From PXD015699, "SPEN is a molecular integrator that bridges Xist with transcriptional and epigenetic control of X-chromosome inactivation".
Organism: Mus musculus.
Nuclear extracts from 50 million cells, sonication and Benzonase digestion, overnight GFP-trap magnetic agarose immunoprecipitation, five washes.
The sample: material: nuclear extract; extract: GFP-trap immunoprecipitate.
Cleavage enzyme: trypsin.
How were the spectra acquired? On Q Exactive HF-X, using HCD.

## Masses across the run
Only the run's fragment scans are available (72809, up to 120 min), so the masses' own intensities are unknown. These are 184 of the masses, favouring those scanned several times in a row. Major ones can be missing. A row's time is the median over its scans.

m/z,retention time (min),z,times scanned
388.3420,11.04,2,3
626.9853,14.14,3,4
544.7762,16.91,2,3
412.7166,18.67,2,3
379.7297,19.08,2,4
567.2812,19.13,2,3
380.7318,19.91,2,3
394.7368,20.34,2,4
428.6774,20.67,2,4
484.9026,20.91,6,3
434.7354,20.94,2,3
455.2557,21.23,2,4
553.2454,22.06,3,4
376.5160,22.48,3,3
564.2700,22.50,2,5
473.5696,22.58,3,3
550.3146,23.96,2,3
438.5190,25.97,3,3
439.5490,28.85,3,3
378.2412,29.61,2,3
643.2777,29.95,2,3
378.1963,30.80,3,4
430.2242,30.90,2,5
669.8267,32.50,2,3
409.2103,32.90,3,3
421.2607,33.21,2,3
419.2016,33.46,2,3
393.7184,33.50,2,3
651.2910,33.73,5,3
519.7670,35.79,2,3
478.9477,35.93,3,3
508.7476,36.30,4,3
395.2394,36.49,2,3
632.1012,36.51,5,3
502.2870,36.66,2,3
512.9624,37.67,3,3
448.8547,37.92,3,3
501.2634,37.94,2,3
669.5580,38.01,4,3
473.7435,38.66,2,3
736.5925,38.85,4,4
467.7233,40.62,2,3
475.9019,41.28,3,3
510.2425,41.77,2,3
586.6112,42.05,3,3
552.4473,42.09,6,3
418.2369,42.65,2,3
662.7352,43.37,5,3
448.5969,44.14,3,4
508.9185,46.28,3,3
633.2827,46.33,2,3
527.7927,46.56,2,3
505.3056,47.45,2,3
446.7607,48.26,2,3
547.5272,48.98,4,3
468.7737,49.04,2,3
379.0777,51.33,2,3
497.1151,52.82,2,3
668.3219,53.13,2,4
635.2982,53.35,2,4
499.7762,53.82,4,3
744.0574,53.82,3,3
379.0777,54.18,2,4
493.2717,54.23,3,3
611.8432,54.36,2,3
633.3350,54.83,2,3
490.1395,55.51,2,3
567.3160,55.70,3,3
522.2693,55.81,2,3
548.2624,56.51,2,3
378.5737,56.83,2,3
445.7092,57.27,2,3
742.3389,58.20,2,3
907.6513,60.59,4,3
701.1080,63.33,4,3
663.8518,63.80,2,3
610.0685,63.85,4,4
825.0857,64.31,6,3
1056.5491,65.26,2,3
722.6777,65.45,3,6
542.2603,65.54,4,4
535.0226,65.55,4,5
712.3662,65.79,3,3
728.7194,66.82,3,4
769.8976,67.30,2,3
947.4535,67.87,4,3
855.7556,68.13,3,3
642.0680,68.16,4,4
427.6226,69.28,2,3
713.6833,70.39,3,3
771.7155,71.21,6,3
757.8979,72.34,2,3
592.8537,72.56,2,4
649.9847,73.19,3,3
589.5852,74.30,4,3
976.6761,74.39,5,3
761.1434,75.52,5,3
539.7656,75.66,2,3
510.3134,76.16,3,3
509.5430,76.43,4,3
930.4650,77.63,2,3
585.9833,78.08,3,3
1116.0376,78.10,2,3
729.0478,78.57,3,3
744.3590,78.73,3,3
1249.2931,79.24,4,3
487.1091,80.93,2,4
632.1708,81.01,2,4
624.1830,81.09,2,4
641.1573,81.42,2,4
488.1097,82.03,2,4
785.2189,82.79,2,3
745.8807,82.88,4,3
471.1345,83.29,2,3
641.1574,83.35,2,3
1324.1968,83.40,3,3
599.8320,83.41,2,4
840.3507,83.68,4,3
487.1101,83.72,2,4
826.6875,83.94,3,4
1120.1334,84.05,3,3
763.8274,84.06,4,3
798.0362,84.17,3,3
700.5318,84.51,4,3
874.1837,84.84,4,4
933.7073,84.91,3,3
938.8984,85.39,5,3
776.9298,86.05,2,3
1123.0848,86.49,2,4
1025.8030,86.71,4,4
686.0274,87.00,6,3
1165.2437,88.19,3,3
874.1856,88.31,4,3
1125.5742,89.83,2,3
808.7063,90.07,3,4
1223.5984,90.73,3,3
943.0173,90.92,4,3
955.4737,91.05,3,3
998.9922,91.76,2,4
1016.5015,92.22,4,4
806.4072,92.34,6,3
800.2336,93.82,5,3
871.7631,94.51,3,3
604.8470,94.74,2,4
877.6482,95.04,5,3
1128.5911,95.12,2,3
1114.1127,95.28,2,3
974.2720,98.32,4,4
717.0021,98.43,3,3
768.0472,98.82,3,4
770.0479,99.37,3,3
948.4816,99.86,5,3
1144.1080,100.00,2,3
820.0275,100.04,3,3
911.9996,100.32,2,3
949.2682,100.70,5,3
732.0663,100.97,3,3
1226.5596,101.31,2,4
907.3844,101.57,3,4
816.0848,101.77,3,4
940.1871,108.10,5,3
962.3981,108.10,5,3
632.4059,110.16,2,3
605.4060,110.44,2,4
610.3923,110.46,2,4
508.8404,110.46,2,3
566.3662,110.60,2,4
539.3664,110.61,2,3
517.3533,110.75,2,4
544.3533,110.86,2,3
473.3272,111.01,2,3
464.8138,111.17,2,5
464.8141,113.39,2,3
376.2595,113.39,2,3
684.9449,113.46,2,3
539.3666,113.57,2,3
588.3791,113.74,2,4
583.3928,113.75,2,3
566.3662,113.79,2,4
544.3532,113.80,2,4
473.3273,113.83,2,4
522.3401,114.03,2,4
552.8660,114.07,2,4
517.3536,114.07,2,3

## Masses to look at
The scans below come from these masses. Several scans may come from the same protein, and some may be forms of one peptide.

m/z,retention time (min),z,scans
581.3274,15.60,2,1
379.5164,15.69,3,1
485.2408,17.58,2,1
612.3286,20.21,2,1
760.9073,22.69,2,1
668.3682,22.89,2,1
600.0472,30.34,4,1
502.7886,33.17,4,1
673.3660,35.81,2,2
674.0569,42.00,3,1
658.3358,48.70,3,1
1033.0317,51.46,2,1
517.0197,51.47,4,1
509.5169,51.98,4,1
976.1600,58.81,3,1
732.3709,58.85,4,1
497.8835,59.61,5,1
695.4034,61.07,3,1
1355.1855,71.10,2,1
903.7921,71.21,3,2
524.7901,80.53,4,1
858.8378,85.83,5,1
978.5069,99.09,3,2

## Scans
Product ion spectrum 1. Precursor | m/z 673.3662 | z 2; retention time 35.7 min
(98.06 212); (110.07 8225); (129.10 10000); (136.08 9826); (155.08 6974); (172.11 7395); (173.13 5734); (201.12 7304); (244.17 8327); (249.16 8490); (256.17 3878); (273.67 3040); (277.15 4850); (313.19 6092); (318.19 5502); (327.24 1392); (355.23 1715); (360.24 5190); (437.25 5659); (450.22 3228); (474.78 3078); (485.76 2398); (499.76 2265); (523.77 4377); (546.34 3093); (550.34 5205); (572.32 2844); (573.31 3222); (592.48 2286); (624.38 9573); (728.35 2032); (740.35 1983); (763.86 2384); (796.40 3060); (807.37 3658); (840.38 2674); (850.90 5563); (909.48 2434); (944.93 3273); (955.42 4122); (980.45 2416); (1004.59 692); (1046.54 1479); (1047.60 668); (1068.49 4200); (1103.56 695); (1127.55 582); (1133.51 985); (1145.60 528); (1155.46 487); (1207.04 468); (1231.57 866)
Assignment: TVVHLLSGKS(+79.97)PK
Reliability: medium
Not ruled out: TVVHLLS(+79.97)GKSPK (very low)
Peak identities, assuming the first:
y2: 244.17
y7: 796.40
y8: 909.48
y9: 1046.54
y9++: 523.77
y10: 1145.60
y10++: 573.31
b2: 201.12
b4: 437.25
b5: 550.34
y1-H2O: 129.10
y3-H3PO4: 313.19
y9-H3PO4++: 474.78
b10-H3PO4: 1004.59
a2: 173.13
prec-H3PO4++: 624.38
imm. H: 110.07

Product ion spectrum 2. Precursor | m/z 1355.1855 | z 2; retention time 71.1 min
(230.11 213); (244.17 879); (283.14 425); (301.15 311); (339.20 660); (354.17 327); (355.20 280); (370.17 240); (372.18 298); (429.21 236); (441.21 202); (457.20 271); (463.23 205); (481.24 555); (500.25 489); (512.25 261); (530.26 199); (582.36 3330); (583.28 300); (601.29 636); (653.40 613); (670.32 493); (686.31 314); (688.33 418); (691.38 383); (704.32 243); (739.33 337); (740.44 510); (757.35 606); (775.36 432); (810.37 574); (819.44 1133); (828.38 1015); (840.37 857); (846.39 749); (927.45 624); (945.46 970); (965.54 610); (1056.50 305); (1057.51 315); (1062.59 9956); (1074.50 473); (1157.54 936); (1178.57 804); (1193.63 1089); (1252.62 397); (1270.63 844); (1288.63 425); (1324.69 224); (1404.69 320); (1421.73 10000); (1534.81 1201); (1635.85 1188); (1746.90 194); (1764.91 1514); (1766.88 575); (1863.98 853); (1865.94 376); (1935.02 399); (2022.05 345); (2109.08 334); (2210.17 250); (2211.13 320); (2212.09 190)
Assignment: AAASAQTSSAVETLPMMPPQSAPIQPK
Reliability: high
Peak identities:
y2: 244.17
y5: 582.36
y6: 653.40
y9: 965.54
y10: 1062.59
y11: 1193.63
y12: 1324.69
y13: 1421.73
y14: 1534.81
y15: 1635.85
y16: 1764.91
y17: 1863.98
y18: 1935.02
y19: 2022.05
y20: 2109.08
b4: 301.15
b6: 500.25
b7: 601.29
b8: 688.33
b9: 775.36
b10: 846.39
b11: 945.46
b12: 1074.50
b14: 1288.63
y3-NH3: 355.20
y13-NH3: 1404.69
y16-H2O: 1746.90
b4-H2O: 283.14
b5-H2O: 354.17
b7-H2O: 583.28
b8-H2O: 670.32
b9-H2O: 757.35
b10-H2O: 828.38
b11-H2O: 927.45
b12-H2O: 1056.50
b13-H2O: 1157.54
b14-H2O: 1270.63
internal QT: 230.11
internal PIQ: 339.20
internal PPQSA: 481.24
b12-H2O M+1: 1057.51

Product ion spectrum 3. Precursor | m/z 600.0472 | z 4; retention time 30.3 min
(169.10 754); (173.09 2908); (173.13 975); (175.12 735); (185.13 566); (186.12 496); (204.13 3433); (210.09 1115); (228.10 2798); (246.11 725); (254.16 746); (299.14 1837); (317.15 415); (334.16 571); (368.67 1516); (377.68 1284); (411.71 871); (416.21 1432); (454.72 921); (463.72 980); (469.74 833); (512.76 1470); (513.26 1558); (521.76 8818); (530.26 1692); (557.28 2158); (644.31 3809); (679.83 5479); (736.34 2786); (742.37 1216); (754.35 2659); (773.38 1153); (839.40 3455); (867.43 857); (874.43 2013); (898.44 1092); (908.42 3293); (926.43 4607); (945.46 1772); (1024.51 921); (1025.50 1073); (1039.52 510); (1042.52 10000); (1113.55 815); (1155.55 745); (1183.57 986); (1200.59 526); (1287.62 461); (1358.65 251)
Assignment: ATPRPDSNSLASSAPATKDNPDGK
Reliability: high
Peak identities:
y2: 204.13
y4: 416.21
y5: 530.26
y7: 773.38
y8: 874.43
y9: 945.46
y10: 1042.52
y10++: 521.76
y11: 1113.55
y11++: 557.28
y12: 1200.59
y13: 1287.62
y13++: 644.31
y14: 1358.65
y14++: 679.83
y22+++: 742.37
b2: 173.09
b8: 839.40
b9: 926.43
b9++: 463.72
b10: 1039.52
y2-H2O: 186.12
y10-H2O: 1024.51
y10-NH3: 1025.50
y10-H2O++: 512.76
b9-H2O: 908.42
b9-H2O++: 454.72
a9: 898.44
internal AP: 169.10
internal LA: 185.13
internal ASS-H2O: 228.10
internal ASS: 246.11
internal PR: 254.16
internal ASSA: 317.15
y10-H2O++ M+1: 513.26

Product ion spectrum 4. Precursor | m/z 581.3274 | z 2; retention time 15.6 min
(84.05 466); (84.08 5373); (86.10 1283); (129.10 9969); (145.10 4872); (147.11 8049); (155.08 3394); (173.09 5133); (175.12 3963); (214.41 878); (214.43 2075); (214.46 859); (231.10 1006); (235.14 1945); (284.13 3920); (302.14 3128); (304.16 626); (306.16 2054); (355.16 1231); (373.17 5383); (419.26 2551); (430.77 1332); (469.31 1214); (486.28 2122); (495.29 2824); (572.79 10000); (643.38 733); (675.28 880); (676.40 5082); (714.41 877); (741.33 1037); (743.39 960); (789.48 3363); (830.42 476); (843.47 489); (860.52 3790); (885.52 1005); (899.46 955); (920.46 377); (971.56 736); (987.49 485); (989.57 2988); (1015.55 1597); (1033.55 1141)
Assignment: ATEAIKESGKK
Reliability: high
Peak identities:
y1: 147.11
y4: 419.26
y6: 676.40
y7: 789.48
y8: 860.52
y8++: 430.77
y9: 989.57
y9++: 495.29
b2: 173.09
b3: 302.14
b4: 373.17
b7: 743.39
b10: 1015.55
y1-H2O: 129.10
y9-H2O: 971.56
y9-H2O++: 486.28
b2-H2O: 155.08
b3-H2O: 284.13
b4-H2O: 355.16
a2: 145.10
internal TE: 231.10
imm. E-H2O: 84.05
imm. K-NH3: 84.08
imm. L/I: 86.10

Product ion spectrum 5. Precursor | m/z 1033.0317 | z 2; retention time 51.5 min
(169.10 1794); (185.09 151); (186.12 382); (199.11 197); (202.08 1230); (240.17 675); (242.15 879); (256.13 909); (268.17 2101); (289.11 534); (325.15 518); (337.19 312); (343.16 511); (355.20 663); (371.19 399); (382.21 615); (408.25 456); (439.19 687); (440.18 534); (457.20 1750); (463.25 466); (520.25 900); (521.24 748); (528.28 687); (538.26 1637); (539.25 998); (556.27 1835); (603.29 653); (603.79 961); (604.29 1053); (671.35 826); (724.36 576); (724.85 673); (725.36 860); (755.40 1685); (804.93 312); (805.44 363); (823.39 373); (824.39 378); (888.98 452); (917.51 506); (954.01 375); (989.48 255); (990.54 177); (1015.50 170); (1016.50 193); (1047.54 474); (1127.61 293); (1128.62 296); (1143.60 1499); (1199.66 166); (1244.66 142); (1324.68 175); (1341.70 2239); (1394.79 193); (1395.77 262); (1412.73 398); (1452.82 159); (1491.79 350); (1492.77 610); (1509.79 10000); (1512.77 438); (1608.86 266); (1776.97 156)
Assignment: NSSPAVPAPTPEGVQAVNTTK
Reliability: high
Peak identities:
y4: 463.25
y9: 917.51
y11: 1143.60
y12: 1244.66
y13: 1341.70
y13++: 671.35
y14: 1412.73
y15: 1509.79
y15++: 755.40
y16: 1608.86
y16++: 804.93
y18++: 888.98
b2: 202.08
b3: 289.11
b5: 457.20
b6: 556.27
b8: 724.36
y13-NH3: 1324.68
y15-H2O: 1491.79
y15-NH3: 1492.77
b5-H2O: 439.19
b5-NH3: 440.18
b6-H2O: 538.26
a6: 528.28
internal PA: 169.10
internal SP: 185.09
internal PT: 199.11
internal SPA: 256.13
internal PAV: 268.17
internal SSPA: 343.16
internal SPAV: 355.20
y16++ M+1: 805.44

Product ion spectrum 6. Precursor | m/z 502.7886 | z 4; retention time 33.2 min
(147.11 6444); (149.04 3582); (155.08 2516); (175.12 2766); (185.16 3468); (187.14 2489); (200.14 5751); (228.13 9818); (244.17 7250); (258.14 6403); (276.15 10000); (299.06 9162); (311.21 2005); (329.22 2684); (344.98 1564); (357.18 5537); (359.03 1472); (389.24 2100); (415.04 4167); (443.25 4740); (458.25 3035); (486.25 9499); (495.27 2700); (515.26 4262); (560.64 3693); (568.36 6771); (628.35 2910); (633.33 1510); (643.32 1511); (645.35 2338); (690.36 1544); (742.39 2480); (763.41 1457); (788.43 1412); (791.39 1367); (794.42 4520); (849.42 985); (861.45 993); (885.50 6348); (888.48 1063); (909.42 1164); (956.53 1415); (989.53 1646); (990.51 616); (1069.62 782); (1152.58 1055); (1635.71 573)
Assignment: SKLPEKQQLAPGYPKAPR
Reliability: fairly high
Peak identities:
y1: 175.12
y5: 568.36
y7: 788.43
y8: 885.50
y8++: 443.25
y9: 956.53
y10: 1069.62
y15+++: 560.64
b3: 329.22
y16-NH3++: 888.48
b3-H2O: 311.21
b7-NH3: 794.42
Probable co-eluting peptide: TGKPMINLYTDKDTGKPK (4+), giving y1 147.11, y2 244.17, b5 515.26, b6 628.35, y6 645.35, b7 742.39, y9 989.53

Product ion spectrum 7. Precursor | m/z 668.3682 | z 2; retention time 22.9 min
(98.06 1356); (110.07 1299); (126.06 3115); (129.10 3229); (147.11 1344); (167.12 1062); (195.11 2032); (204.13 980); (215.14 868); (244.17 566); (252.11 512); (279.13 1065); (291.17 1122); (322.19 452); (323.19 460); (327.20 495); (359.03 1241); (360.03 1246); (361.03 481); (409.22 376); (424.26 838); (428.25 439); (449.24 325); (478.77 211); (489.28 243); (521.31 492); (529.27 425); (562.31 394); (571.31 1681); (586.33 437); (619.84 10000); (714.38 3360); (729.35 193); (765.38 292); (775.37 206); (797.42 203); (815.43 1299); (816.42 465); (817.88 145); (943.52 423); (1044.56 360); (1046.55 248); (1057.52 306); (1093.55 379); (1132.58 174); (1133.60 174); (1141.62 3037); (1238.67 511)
Assignment: PPPTKTPPASASGK
Reliability: high
Peak identities:
y1: 147.11
y2: 204.13
y3: 291.17
y5: 449.24
y8: 714.38
y9: 815.43
y10: 943.52
y11: 1044.56
y12: 1141.62
y12++: 571.31
y13: 1238.67
y13++: 619.84
b2: 195.11
b5: 521.31
y1-H2O: 129.10
y9-H2O: 797.42
y12-H2O++: 562.31
b10-H2O++: 478.77
a2: 167.12
internal PTK: 327.20
internal PPTK: 424.26
internal PTKT: 428.25

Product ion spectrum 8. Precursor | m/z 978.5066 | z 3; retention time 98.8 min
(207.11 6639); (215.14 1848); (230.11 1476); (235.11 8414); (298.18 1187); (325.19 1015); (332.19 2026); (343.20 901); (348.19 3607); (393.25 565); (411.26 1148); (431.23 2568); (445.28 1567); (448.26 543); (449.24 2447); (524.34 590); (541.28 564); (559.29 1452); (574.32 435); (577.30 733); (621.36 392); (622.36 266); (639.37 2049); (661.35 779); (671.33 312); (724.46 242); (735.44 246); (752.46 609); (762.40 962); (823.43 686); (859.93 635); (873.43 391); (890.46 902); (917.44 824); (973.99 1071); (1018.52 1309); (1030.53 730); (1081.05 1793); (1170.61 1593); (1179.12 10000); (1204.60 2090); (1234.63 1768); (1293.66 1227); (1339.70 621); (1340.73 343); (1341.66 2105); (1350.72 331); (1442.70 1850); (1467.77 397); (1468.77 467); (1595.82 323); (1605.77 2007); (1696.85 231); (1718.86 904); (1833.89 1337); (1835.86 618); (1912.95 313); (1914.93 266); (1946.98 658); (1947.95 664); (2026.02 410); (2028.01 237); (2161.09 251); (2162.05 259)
Assignment: SFLTQPVTLLDIYTHWQQTSELGQK
Reliability: high
Peak identities:
y3: 332.19
y4: 445.28
y5: 574.32
y6: 661.35
y7: 762.40
y8: 890.46
y9: 1018.52
y10: 1204.60
y11: 1341.66
y11++: 671.33
y12: 1442.70
y13: 1605.77
y14: 1718.86
y14++: 859.93
y15: 1833.89
y15++: 917.44
y16: 1946.98
y16++: 973.99
y17++: 1030.53
y18: 2161.09
y18++: 1081.05
y20++: 1179.12
y22++: 1293.66
b2: 235.11
b3: 348.19
b4: 449.24
b5: 577.30
y8-NH3: 873.43
y20-NH3++: 1170.61
y21-NH3++: 1234.63
b4-H2O: 431.23
b5-H2O: 559.29
a2: 207.11
internal LT: 215.14
internal TQ: 230.11
internal PVT: 298.18
internal QPV: 325.19
internal LTQ: 343.20
internal PVTL: 411.26
internal PVTLL: 524.34
internal PVTLLD: 639.37

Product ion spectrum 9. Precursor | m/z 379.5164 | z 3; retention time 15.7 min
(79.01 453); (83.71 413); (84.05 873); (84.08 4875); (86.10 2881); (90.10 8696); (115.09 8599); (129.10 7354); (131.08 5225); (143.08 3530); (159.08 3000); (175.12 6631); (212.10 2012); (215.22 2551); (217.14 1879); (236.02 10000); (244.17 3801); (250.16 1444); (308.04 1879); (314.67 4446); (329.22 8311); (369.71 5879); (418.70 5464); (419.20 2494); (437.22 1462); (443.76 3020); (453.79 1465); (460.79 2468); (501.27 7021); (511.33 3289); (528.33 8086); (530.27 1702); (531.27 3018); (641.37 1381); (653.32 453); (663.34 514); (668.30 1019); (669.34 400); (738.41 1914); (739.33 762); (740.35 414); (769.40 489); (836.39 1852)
Assignment: AASAPAKES(+79.97)PK
Reliability: high
Peak identities:
y2: 244.17
y5: 668.30
y6: 739.33
y7: 836.39
y7++: 418.70
b2: 143.08
y1-H2O: 129.10
y6-H3PO4: 641.37
y7-H3PO4: 738.41
y7-H3PO4++: 369.71
b3-H2O: 212.10
a2: 115.09
imm. E-H2O: 84.05
imm. K-NH3: 84.08

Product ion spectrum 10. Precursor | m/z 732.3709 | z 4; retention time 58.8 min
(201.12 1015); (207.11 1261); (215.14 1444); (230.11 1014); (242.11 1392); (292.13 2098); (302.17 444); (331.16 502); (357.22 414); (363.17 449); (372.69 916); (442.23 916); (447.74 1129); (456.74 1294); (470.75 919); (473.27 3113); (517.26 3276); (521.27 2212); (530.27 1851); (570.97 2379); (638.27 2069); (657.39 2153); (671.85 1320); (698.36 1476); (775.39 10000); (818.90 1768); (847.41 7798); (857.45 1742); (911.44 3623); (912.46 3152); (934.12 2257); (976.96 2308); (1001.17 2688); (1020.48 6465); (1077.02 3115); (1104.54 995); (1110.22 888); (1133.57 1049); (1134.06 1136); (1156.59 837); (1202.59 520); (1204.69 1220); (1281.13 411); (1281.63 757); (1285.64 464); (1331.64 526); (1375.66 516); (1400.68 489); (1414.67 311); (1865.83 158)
Assignment: KSAEPLANTVLASETEEEGNAQALGPTAK
Reliability: low
Peak identities:
y5: 473.27
y7: 657.39
y12: 1156.59
y13: 1285.64
y14: 1414.67
b9++: 456.74
y2-NH3: 201.12
y3-NH3: 302.17
b9-H2O++: 447.74

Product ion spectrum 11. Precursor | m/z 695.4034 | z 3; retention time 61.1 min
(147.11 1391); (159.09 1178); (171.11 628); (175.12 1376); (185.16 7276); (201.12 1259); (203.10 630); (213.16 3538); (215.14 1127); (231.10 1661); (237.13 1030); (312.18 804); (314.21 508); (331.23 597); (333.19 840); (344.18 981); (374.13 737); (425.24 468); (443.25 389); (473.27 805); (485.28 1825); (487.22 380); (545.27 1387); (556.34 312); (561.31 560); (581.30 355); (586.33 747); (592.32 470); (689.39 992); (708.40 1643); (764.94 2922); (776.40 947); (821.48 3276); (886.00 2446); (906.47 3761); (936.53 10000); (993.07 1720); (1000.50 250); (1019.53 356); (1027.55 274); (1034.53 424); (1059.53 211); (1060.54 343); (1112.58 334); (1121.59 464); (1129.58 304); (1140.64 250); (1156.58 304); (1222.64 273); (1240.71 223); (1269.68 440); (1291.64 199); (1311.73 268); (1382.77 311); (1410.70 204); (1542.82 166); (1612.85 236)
Assignment: VLTELLEQERLKATEAIK
Reliability: fairly high
Peak identities:
y1: 147.11
y3: 331.23
y12++: 708.40
y13++: 764.94
y14++: 821.48
y15++: 886.00
y16++: 936.53
y17++: 993.07
b2: 213.16
b3: 314.21
b4: 443.25
b5: 556.34
b4-H2O: 425.24
a2: 185.16
internal TE-CO: 203.10
internal LT: 215.14
internal TE: 231.10
internal LTE: 344.18

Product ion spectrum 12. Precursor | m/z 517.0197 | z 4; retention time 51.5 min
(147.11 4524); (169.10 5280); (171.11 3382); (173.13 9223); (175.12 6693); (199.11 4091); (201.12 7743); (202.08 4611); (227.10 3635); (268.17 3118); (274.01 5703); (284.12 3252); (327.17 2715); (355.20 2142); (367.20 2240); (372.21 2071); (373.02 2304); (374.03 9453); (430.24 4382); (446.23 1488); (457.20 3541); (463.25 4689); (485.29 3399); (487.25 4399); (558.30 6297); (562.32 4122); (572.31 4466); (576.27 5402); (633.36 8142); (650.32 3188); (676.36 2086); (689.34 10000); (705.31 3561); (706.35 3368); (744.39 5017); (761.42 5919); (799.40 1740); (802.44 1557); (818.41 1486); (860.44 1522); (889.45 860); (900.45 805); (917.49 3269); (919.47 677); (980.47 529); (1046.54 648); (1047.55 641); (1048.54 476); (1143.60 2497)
Same neutral mass as scan 5, at another charge and at about the same time. Recurring here: scan 5's b2, b5, y4, y9 and y11.
Assignment: NSSPAVPAPTPEGVQAVNTTK
Reliability: high
Peak identities:
y1: 147.11
y4: 463.25
y5: 562.32
y6: 633.36
y7: 761.42
y9: 917.49
y10: 1046.54
y11: 1143.60
y11++: 572.31
b2: 202.08
b5: 457.20
y4-NH3: 446.23
y7-NH3: 744.39
y7-H2O++: 372.21
b8-H2O: 706.35
internal PAV: 268.17
internal PEG: 284.12
internal SPAV: 355.20
internal PAPT: 367.20

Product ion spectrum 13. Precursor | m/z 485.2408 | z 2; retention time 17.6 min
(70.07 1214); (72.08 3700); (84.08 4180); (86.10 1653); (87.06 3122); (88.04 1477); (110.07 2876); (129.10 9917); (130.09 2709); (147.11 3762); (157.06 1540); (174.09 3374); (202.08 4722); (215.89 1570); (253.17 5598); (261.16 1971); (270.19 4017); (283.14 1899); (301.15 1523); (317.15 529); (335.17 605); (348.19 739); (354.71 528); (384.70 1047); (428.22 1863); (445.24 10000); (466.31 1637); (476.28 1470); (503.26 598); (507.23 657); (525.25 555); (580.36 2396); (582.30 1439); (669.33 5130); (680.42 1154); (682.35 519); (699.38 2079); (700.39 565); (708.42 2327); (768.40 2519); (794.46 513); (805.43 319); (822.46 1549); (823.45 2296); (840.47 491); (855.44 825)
Assignment: NSVSHPGSGK
Reliability: high
Peak identities:
y1: 147.11
y4: 348.19
y5: 445.24
y6: 582.30
y7: 669.33
y7++: 335.17
y8: 768.40
y8++: 384.70
y9: 855.44
y9++: 428.22
b2: 202.08
b3: 301.15
b5: 525.25
y1-H2O: 129.10
y1-NH3: 130.09
b3-H2O: 283.14
b5-H2O: 507.23
a1: 87.06
a2: 174.09
imm. P: 70.07
imm. V: 72.08
imm. K-NH3: 84.08
imm. H: 110.07

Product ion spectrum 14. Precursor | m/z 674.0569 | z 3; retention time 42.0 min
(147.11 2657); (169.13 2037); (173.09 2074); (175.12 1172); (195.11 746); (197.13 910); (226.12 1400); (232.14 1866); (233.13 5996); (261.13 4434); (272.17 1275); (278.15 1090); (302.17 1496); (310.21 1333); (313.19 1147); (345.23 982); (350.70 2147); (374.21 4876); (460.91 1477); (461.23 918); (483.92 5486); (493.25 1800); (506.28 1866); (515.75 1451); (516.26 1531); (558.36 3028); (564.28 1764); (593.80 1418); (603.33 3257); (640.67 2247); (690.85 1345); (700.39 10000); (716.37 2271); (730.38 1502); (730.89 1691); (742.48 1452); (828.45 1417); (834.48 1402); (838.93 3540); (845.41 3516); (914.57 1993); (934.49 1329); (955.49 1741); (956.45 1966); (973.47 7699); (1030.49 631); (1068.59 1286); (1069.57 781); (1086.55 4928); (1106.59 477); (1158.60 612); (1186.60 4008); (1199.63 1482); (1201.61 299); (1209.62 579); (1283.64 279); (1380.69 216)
Assignment: ATPR(+14.02)PTPVNSATAALPSKVK
Reliability: medium
Peak identities:
y1: 147.11
y5: 558.36
y7: 742.48
y9: 914.57
b2: 173.09
b8: 834.48
b11: 1106.59
Probable co-eluting peptide: AEEQGAPRPLHPPPPPPVQPPPHPR (4+), giving y1 175.12, y2 272.17, y4 506.28, y5 603.33, y6 700.39, y7 828.45, b11 1186.60, b12 1283.64, b13 1380.69

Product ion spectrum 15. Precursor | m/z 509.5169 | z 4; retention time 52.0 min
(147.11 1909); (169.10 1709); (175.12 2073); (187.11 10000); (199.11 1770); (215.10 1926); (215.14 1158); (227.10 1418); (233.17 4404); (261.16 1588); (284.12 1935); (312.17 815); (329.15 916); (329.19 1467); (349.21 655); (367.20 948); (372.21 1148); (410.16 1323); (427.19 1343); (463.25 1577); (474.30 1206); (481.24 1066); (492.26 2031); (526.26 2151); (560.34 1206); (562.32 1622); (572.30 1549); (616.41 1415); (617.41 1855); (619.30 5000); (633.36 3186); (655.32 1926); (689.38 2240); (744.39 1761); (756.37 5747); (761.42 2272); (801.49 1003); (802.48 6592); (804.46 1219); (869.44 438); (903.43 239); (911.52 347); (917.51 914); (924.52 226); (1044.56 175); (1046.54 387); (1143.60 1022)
Assignment: NSGPAVPAPTPEGVQAVNTTK
Reliability: high
Peak identities:
y1: 147.11
y3: 349.21
y4: 463.25
y5: 562.32
y6: 633.36
y7: 761.42
y9: 917.51
y10: 1046.54
y11: 1143.60
y11++: 572.30
b5: 427.19
b6: 526.26
y7-NH3: 744.39
y7-H2O++: 372.21
b5-NH3: 410.16
internal PEG: 284.12
internal PAPT: 367.20
Probable co-eluting peptide: FLTYYPGR (2+), giving y1 175.12, b2 261.16, y3 329.19, y4 492.26, y5 655.32, y6 756.37

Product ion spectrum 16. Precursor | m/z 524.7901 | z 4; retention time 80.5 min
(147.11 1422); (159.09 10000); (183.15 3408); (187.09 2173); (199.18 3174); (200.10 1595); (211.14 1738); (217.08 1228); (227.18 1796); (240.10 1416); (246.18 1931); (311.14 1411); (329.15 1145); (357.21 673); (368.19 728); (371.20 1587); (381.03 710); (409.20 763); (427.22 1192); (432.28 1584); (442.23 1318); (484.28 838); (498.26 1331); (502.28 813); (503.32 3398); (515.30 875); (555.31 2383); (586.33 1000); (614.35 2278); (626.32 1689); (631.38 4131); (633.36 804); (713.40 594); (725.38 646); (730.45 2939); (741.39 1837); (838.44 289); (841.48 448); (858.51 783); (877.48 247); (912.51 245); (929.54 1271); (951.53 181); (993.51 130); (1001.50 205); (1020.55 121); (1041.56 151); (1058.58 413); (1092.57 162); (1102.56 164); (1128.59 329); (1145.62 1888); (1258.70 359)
Assignment: LLEQAWPLSEAQVQASVVK
Reliability: high
Peak identities:
y1: 147.11
y2: 246.18
y4: 432.28
y5: 503.32
y6: 631.38
y7: 730.45
y8: 858.51
y9: 929.54
y10: 1058.58
y11: 1145.62
y12: 1258.70
b2: 227.18
b4: 484.28
b5: 555.31
b6: 741.39
b7: 838.44
b8: 951.53
y6-NH3: 614.35
y7-NH3++: 357.21
y8-NH3: 841.48
y9-NH3: 912.51
y10-NH3: 1041.56
y11-NH3: 1128.59
b9-H2O: 1020.55
a2: 199.18
internal PL-CO: 183.15
internal QA: 200.10
internal PL: 211.14
internal SE: 217.08
internal EQA-H2O: 311.14
internal EQA: 329.15
internal PLSE: 427.22
internal LEQA: 442.23
internal PLSEA: 498.26
internal PLSEAQ: 626.32
imm. W: 159.09

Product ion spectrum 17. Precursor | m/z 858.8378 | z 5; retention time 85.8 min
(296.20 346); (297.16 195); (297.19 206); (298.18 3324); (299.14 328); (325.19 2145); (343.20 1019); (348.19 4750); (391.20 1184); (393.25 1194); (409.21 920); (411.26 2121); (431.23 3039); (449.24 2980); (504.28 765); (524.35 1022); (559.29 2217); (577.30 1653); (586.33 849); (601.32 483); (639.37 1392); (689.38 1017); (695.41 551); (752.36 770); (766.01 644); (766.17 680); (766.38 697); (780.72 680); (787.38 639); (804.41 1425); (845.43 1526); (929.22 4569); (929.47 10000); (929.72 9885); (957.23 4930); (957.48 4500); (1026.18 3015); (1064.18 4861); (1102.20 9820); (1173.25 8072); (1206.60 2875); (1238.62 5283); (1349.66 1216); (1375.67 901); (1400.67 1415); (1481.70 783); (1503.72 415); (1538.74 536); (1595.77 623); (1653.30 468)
Against scan 8, this peptide measures about 1356.65 Da heavier. Shared peaks include scan 8's b3, b4 and b5. Shifted by that mass, divided by the ion's charge: that scan's y11++ to 1349.66 (y23++ here), y15++ to 1595.77 (y27++ here).
Assignment: SFLTQPVTLLDIYTHWQQTSELGQKQKAEDDETLQAK
Reliability: fairly high
Peak identities:
y6: 689.38
y7: 804.41
y12: 1375.67
y16+++: 601.32
y23++: 1349.66
y25++: 1481.70
y27++: 1595.77
y27+++: 1064.18
y30+++: 1173.25
y32+++: 1238.62
b3: 348.19
b4: 449.24
b5: 577.30
y7-NH3: 787.38
y17-NH3++: 957.48
b4-H2O: 431.23
b5-H2O: 559.29
internal PVT: 298.18
internal QPV: 325.19
internal LTQ: 343.20
internal PVTL: 411.26
internal PVTLL: 524.35
internal PVTLLD: 639.37

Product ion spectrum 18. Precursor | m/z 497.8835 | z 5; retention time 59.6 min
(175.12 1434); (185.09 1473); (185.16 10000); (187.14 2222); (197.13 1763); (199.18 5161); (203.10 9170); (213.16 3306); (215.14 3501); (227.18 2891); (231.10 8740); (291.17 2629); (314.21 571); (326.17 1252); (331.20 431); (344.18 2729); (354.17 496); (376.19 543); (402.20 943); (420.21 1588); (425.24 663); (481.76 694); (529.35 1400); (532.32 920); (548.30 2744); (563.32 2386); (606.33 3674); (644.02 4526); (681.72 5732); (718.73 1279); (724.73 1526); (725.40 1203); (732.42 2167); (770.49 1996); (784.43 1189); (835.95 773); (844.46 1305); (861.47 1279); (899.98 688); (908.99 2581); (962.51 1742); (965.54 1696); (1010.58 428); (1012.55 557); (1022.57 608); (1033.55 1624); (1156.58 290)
Against scan 11, this peptide measures about 401.19 Da heavier. Recurring here: that scan's b2 and b3. Moved by the same mass, divided by the ion's charge: scan 11's y1 to 548.30 (y5 here), y3 to 732.42 (y7 here), y12++ to 908.99 (y16++ here), y13++ to 965.54 (y17++ here).
Assignment: VLTELLEQERLKATEAIKESGK
Reliability: high
Peak identities:
y3: 291.17
y4: 420.21
y5: 548.30
y6++: 331.20
y7: 732.42
y8: 861.47
y9: 962.51
y9++: 481.76
y10: 1033.55
y15++: 844.46
y15+++: 563.32
y16++: 908.99
y17++: 965.54
y17+++: 644.02
y18+++: 681.72
y19+++: 724.73
b2: 213.16
b3: 314.21
b10++: 606.33
y4-H2O: 402.20
y15-NH3++: 835.95
y16-H2O++: 899.98
b4-H2O: 425.24
a2: 185.16
internal LT-CO: 187.14
internal LT-H2O: 197.13
internal LL-CO: 199.18
internal TE-CO: 203.10
internal LT: 215.14
internal LL: 227.18
internal TE: 231.10
internal LTE-H2O: 326.17
internal LTE: 344.18

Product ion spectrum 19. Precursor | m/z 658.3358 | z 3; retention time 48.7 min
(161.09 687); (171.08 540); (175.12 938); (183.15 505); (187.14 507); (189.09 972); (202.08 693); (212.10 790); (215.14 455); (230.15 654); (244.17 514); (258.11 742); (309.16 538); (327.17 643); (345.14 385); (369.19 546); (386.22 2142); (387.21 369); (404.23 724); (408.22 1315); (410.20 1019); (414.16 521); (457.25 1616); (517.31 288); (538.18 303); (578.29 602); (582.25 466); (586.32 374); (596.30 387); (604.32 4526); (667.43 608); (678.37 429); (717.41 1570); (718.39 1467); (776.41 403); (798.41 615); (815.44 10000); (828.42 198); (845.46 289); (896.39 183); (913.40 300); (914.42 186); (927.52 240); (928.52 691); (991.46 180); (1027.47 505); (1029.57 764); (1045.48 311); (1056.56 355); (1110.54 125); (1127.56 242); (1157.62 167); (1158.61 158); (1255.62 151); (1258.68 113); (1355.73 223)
Assignment: STSSSPAPTQTLPNSITQR
Reliability: high
Peak identities:
y1: 175.12
y3: 404.23
y4: 517.31
y7: 815.44
y7++: 408.22
y8: 928.52
y9: 1029.57
y10: 1157.62
y11: 1258.68
y12: 1355.73
y12++: 678.37
b2: 189.09
b11: 1045.48
b13: 1255.62
y3-H2O: 386.22
y7-NH3: 798.41
b2-H2O: 171.08
b3-H2O: 258.11
b4-H2O: 345.14
b11-H2O: 1027.47
a2: 161.09
internal TL-CO: 187.14
internal NS: 202.08
internal PN: 212.10
internal TL: 215.14
internal PTQ-H2O: 309.16
internal PTQ: 327.17
internal PAPTQT: 596.30

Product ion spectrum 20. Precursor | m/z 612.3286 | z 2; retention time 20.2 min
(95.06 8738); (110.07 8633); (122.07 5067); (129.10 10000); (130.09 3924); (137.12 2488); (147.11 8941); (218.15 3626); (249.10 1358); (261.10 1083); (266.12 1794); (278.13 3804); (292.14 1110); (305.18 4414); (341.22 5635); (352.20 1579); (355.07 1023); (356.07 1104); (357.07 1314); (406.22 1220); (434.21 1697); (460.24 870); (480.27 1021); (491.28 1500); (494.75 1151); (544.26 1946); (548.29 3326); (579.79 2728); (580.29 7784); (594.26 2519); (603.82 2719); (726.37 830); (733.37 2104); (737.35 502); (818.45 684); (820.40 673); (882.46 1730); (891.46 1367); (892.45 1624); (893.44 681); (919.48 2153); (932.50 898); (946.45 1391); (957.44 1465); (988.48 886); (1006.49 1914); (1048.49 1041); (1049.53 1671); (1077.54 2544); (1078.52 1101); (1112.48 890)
Assignment: GPHVRADSVSAK
Reliability: high
Peak identities:
y1: 147.11
y2: 218.15
y3: 305.18
y5: 491.28
y9: 932.50
b3: 292.14
b7: 733.37
b8: 820.40
b9: 919.48
b9++: 460.24
b10: 1006.49
b11: 1077.54
y1-H2O: 129.10
y1-NH3: 130.09
b10-H2O: 988.48
b10-H2O++: 494.75
prec-NH3++: 603.82
imm. H: 110.07

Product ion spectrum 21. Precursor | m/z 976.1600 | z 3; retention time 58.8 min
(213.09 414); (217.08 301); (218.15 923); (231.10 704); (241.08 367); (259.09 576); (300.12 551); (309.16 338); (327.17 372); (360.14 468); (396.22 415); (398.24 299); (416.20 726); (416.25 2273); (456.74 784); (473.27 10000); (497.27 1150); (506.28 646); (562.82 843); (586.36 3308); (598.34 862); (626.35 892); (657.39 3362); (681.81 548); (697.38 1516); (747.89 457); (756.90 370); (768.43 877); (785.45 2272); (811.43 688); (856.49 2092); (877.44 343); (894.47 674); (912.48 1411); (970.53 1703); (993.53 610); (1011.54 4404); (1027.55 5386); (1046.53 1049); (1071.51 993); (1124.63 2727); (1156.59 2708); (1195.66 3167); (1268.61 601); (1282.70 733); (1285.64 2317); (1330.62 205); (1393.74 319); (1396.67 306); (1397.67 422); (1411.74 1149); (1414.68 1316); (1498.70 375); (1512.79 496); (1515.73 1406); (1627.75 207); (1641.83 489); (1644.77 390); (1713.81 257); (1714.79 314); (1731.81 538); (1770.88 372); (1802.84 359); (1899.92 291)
Assignment: KSAEPLANTVLASETEEEGNAQALGPTAK
Reliability: high
Peak identities:
y2: 218.15
y4: 416.25
y5: 473.27
y6: 586.36
y7: 657.39
y8: 785.45
y9: 856.49
y10: 970.53
y11: 1027.55
y12: 1156.59
y13: 1285.64
y14: 1414.68
y15: 1515.73
y16: 1644.77
y17: 1731.81
y18: 1802.84
b6: 626.35
b7: 697.38
b8: 811.43
b9: 912.48
b9++: 456.74
b10: 1011.54
b10++: 506.28
b11: 1124.63
b11++: 562.82
b12: 1195.66
b12++: 598.34
b13: 1282.70
b14: 1411.74
b15: 1512.79
b15++: 756.90
b16: 1641.83
b17: 1770.88
b18: 1899.92
b21++: 1071.51
y4-H2O: 398.24
y8-NH3: 768.43
y13-NH3: 1268.61
y14-H2O: 1396.67
y14-NH3: 1397.67
y15-NH3: 1498.70
y16-NH3: 1627.75
b9-H2O: 894.47
b10-H2O: 993.53
b10-H2O++: 497.27
b14-H2O: 1393.74
b15-H2O++: 747.89
internal ET-H2O: 213.09
internal SE: 217.08
internal ET: 231.10
internal EE-H2O: 241.08
internal EE: 259.09
internal GPTA: 327.17
internal ETE: 360.14
internal PLAN: 396.22

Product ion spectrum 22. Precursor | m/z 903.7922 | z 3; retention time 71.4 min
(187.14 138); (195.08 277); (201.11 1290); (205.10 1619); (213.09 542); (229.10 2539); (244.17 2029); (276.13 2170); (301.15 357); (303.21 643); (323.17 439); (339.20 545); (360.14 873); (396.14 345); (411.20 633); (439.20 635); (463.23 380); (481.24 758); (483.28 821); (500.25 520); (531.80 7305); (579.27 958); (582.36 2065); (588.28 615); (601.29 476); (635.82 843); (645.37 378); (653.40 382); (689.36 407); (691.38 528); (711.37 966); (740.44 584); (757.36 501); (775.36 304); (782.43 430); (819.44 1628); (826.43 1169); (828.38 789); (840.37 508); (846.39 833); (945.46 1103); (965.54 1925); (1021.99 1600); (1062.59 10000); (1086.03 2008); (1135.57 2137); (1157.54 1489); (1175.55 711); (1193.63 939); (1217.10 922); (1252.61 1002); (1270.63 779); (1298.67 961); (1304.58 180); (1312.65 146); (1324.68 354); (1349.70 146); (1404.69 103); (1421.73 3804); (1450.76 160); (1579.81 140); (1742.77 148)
The same neutral mass as scan 2, at another charge and at about the same time. The peaks in common include scan 2's y2, y5, y6, y9, y10, y11, y12 and y13.
Assignment: AAASAQTSSAVETLPMMPPQSAPIQPK
Reliability: high
Peak identities:
y2: 244.17
y5: 582.36
y6: 653.40
y7: 740.44
y9: 965.54
y9++: 483.28
y10: 1062.59
y10++: 531.80
y11: 1193.63
y12: 1324.68
y13: 1421.73
y13++: 711.37
b4: 301.15
b6: 500.25
b7: 601.29
b9: 775.36
b10: 846.39
b11: 945.46
b13: 1175.55
y13-NH3: 1404.69
b10-H2O: 828.38
b13-H2O: 1157.54
b14-H2O: 1270.63
internal PM-CO: 201.11
internal PM: 229.10
internal PPQ: 323.17
internal PIQ: 339.20
internal PMM: 360.14
internal PPQSA: 481.24

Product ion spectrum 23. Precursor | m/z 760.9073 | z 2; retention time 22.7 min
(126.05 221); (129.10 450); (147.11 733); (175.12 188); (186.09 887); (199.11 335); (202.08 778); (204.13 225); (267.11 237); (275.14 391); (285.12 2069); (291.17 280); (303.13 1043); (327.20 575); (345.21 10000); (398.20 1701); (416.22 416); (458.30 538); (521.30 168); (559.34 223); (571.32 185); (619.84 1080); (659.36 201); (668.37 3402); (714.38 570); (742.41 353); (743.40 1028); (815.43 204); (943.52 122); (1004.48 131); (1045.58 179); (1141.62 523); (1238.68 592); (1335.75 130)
Compared with scan 7, the neutral mass is about 185.08 Da heavier. Recurring here: that scan's y3, y8, y9, y10, y12, y12++, y13 and y13++.
Assignment: ANPPPTKTPPASASGK
Reliability: high
Peak identities:
y1: 147.11
y2: 204.13
y3: 291.17
y8: 714.38
y9: 815.43
y10: 943.52
y12: 1141.62
y12++: 571.32
y13: 1238.68
y13++: 619.84
y14++: 668.37
b2: 186.09
y1-H2O: 129.10
y14-H2O++: 659.36
internal SASG: 303.13
internal PTK: 327.20
internal PPPTK: 521.30

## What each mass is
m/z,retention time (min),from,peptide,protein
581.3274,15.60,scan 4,ATEAIKESGKK,Tcof1
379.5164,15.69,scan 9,AASAPAKES(+79.97)PK,Tcof1
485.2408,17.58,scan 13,NSVSHPGSGK,Tcof1
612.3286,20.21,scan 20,GPHVRADSVSAK,Tcof1
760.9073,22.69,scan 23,ANPPPTKTPPASASGK,Tcof1
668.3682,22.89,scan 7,PPPTKTPPASASGK,Tcof1
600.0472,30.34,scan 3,ATPRPDSNSLASSAPATKDNPDGK,Tcof1
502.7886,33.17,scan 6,SKLPEKQQLAPGYPKAPR,Tcof1
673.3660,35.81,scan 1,TVVHLLSGKS(+79.97)PK (uncertain),"Tcof1, if the peptide is right"
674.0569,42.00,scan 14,ATPR(+14.02)PTPVNSATAALPSKVK (uncertain),"Tcof1, if the peptide is right"
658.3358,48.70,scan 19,STSSSPAPTQTLPNSITQR,Tcof1
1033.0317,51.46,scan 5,NSSPAVPAPTPEGVQAVNTTK,Tcof1
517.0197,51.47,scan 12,NSSPAVPAPTPEGVQAVNTTK,Tcof1
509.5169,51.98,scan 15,NSGPAVPAPTPEGVQAVNTTK,a variant or close relative of Tcof1
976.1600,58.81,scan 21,KSAEPLANTVLASETEEEGNAQALGPTAK,Tcof1
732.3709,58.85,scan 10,KSAEPLANTVLASETEEEGNAQALGPTAK (uncertain),"Tcof1, if the peptide is right"
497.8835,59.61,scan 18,VLTELLEQERLKATEAIKESGK,Tcof1
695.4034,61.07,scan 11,VLTELLEQERLKATEAIK,Tcof1
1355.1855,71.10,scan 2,AAASAQTSSAVETLPMMPPQSAPIQPK,Tcof1
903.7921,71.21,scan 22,AAASAQTSSAVETLPMMPPQSAPIQPK,Tcof1
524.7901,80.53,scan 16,LLEQAWPLSEAQVQASVVK,Tcof1
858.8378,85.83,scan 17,SFLTQPVTLLDIYTHWQQTSELGQKQKAEDDETLQAK,Tcof1
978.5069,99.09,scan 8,SFLTQPVTLLDIYTHWQQTSELGQK,Tcof1

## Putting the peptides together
- Scans 2, 3, 4, 5, 6, 7, 8, 9, 11, 12, 13, 15, 16, 17, 18, 19, 20, 21, 22 and 23: 18 peptides of Treacle protein (Tcof1, O08784) or of its close relatives. Scans 1, 10 and 14 may belong here too.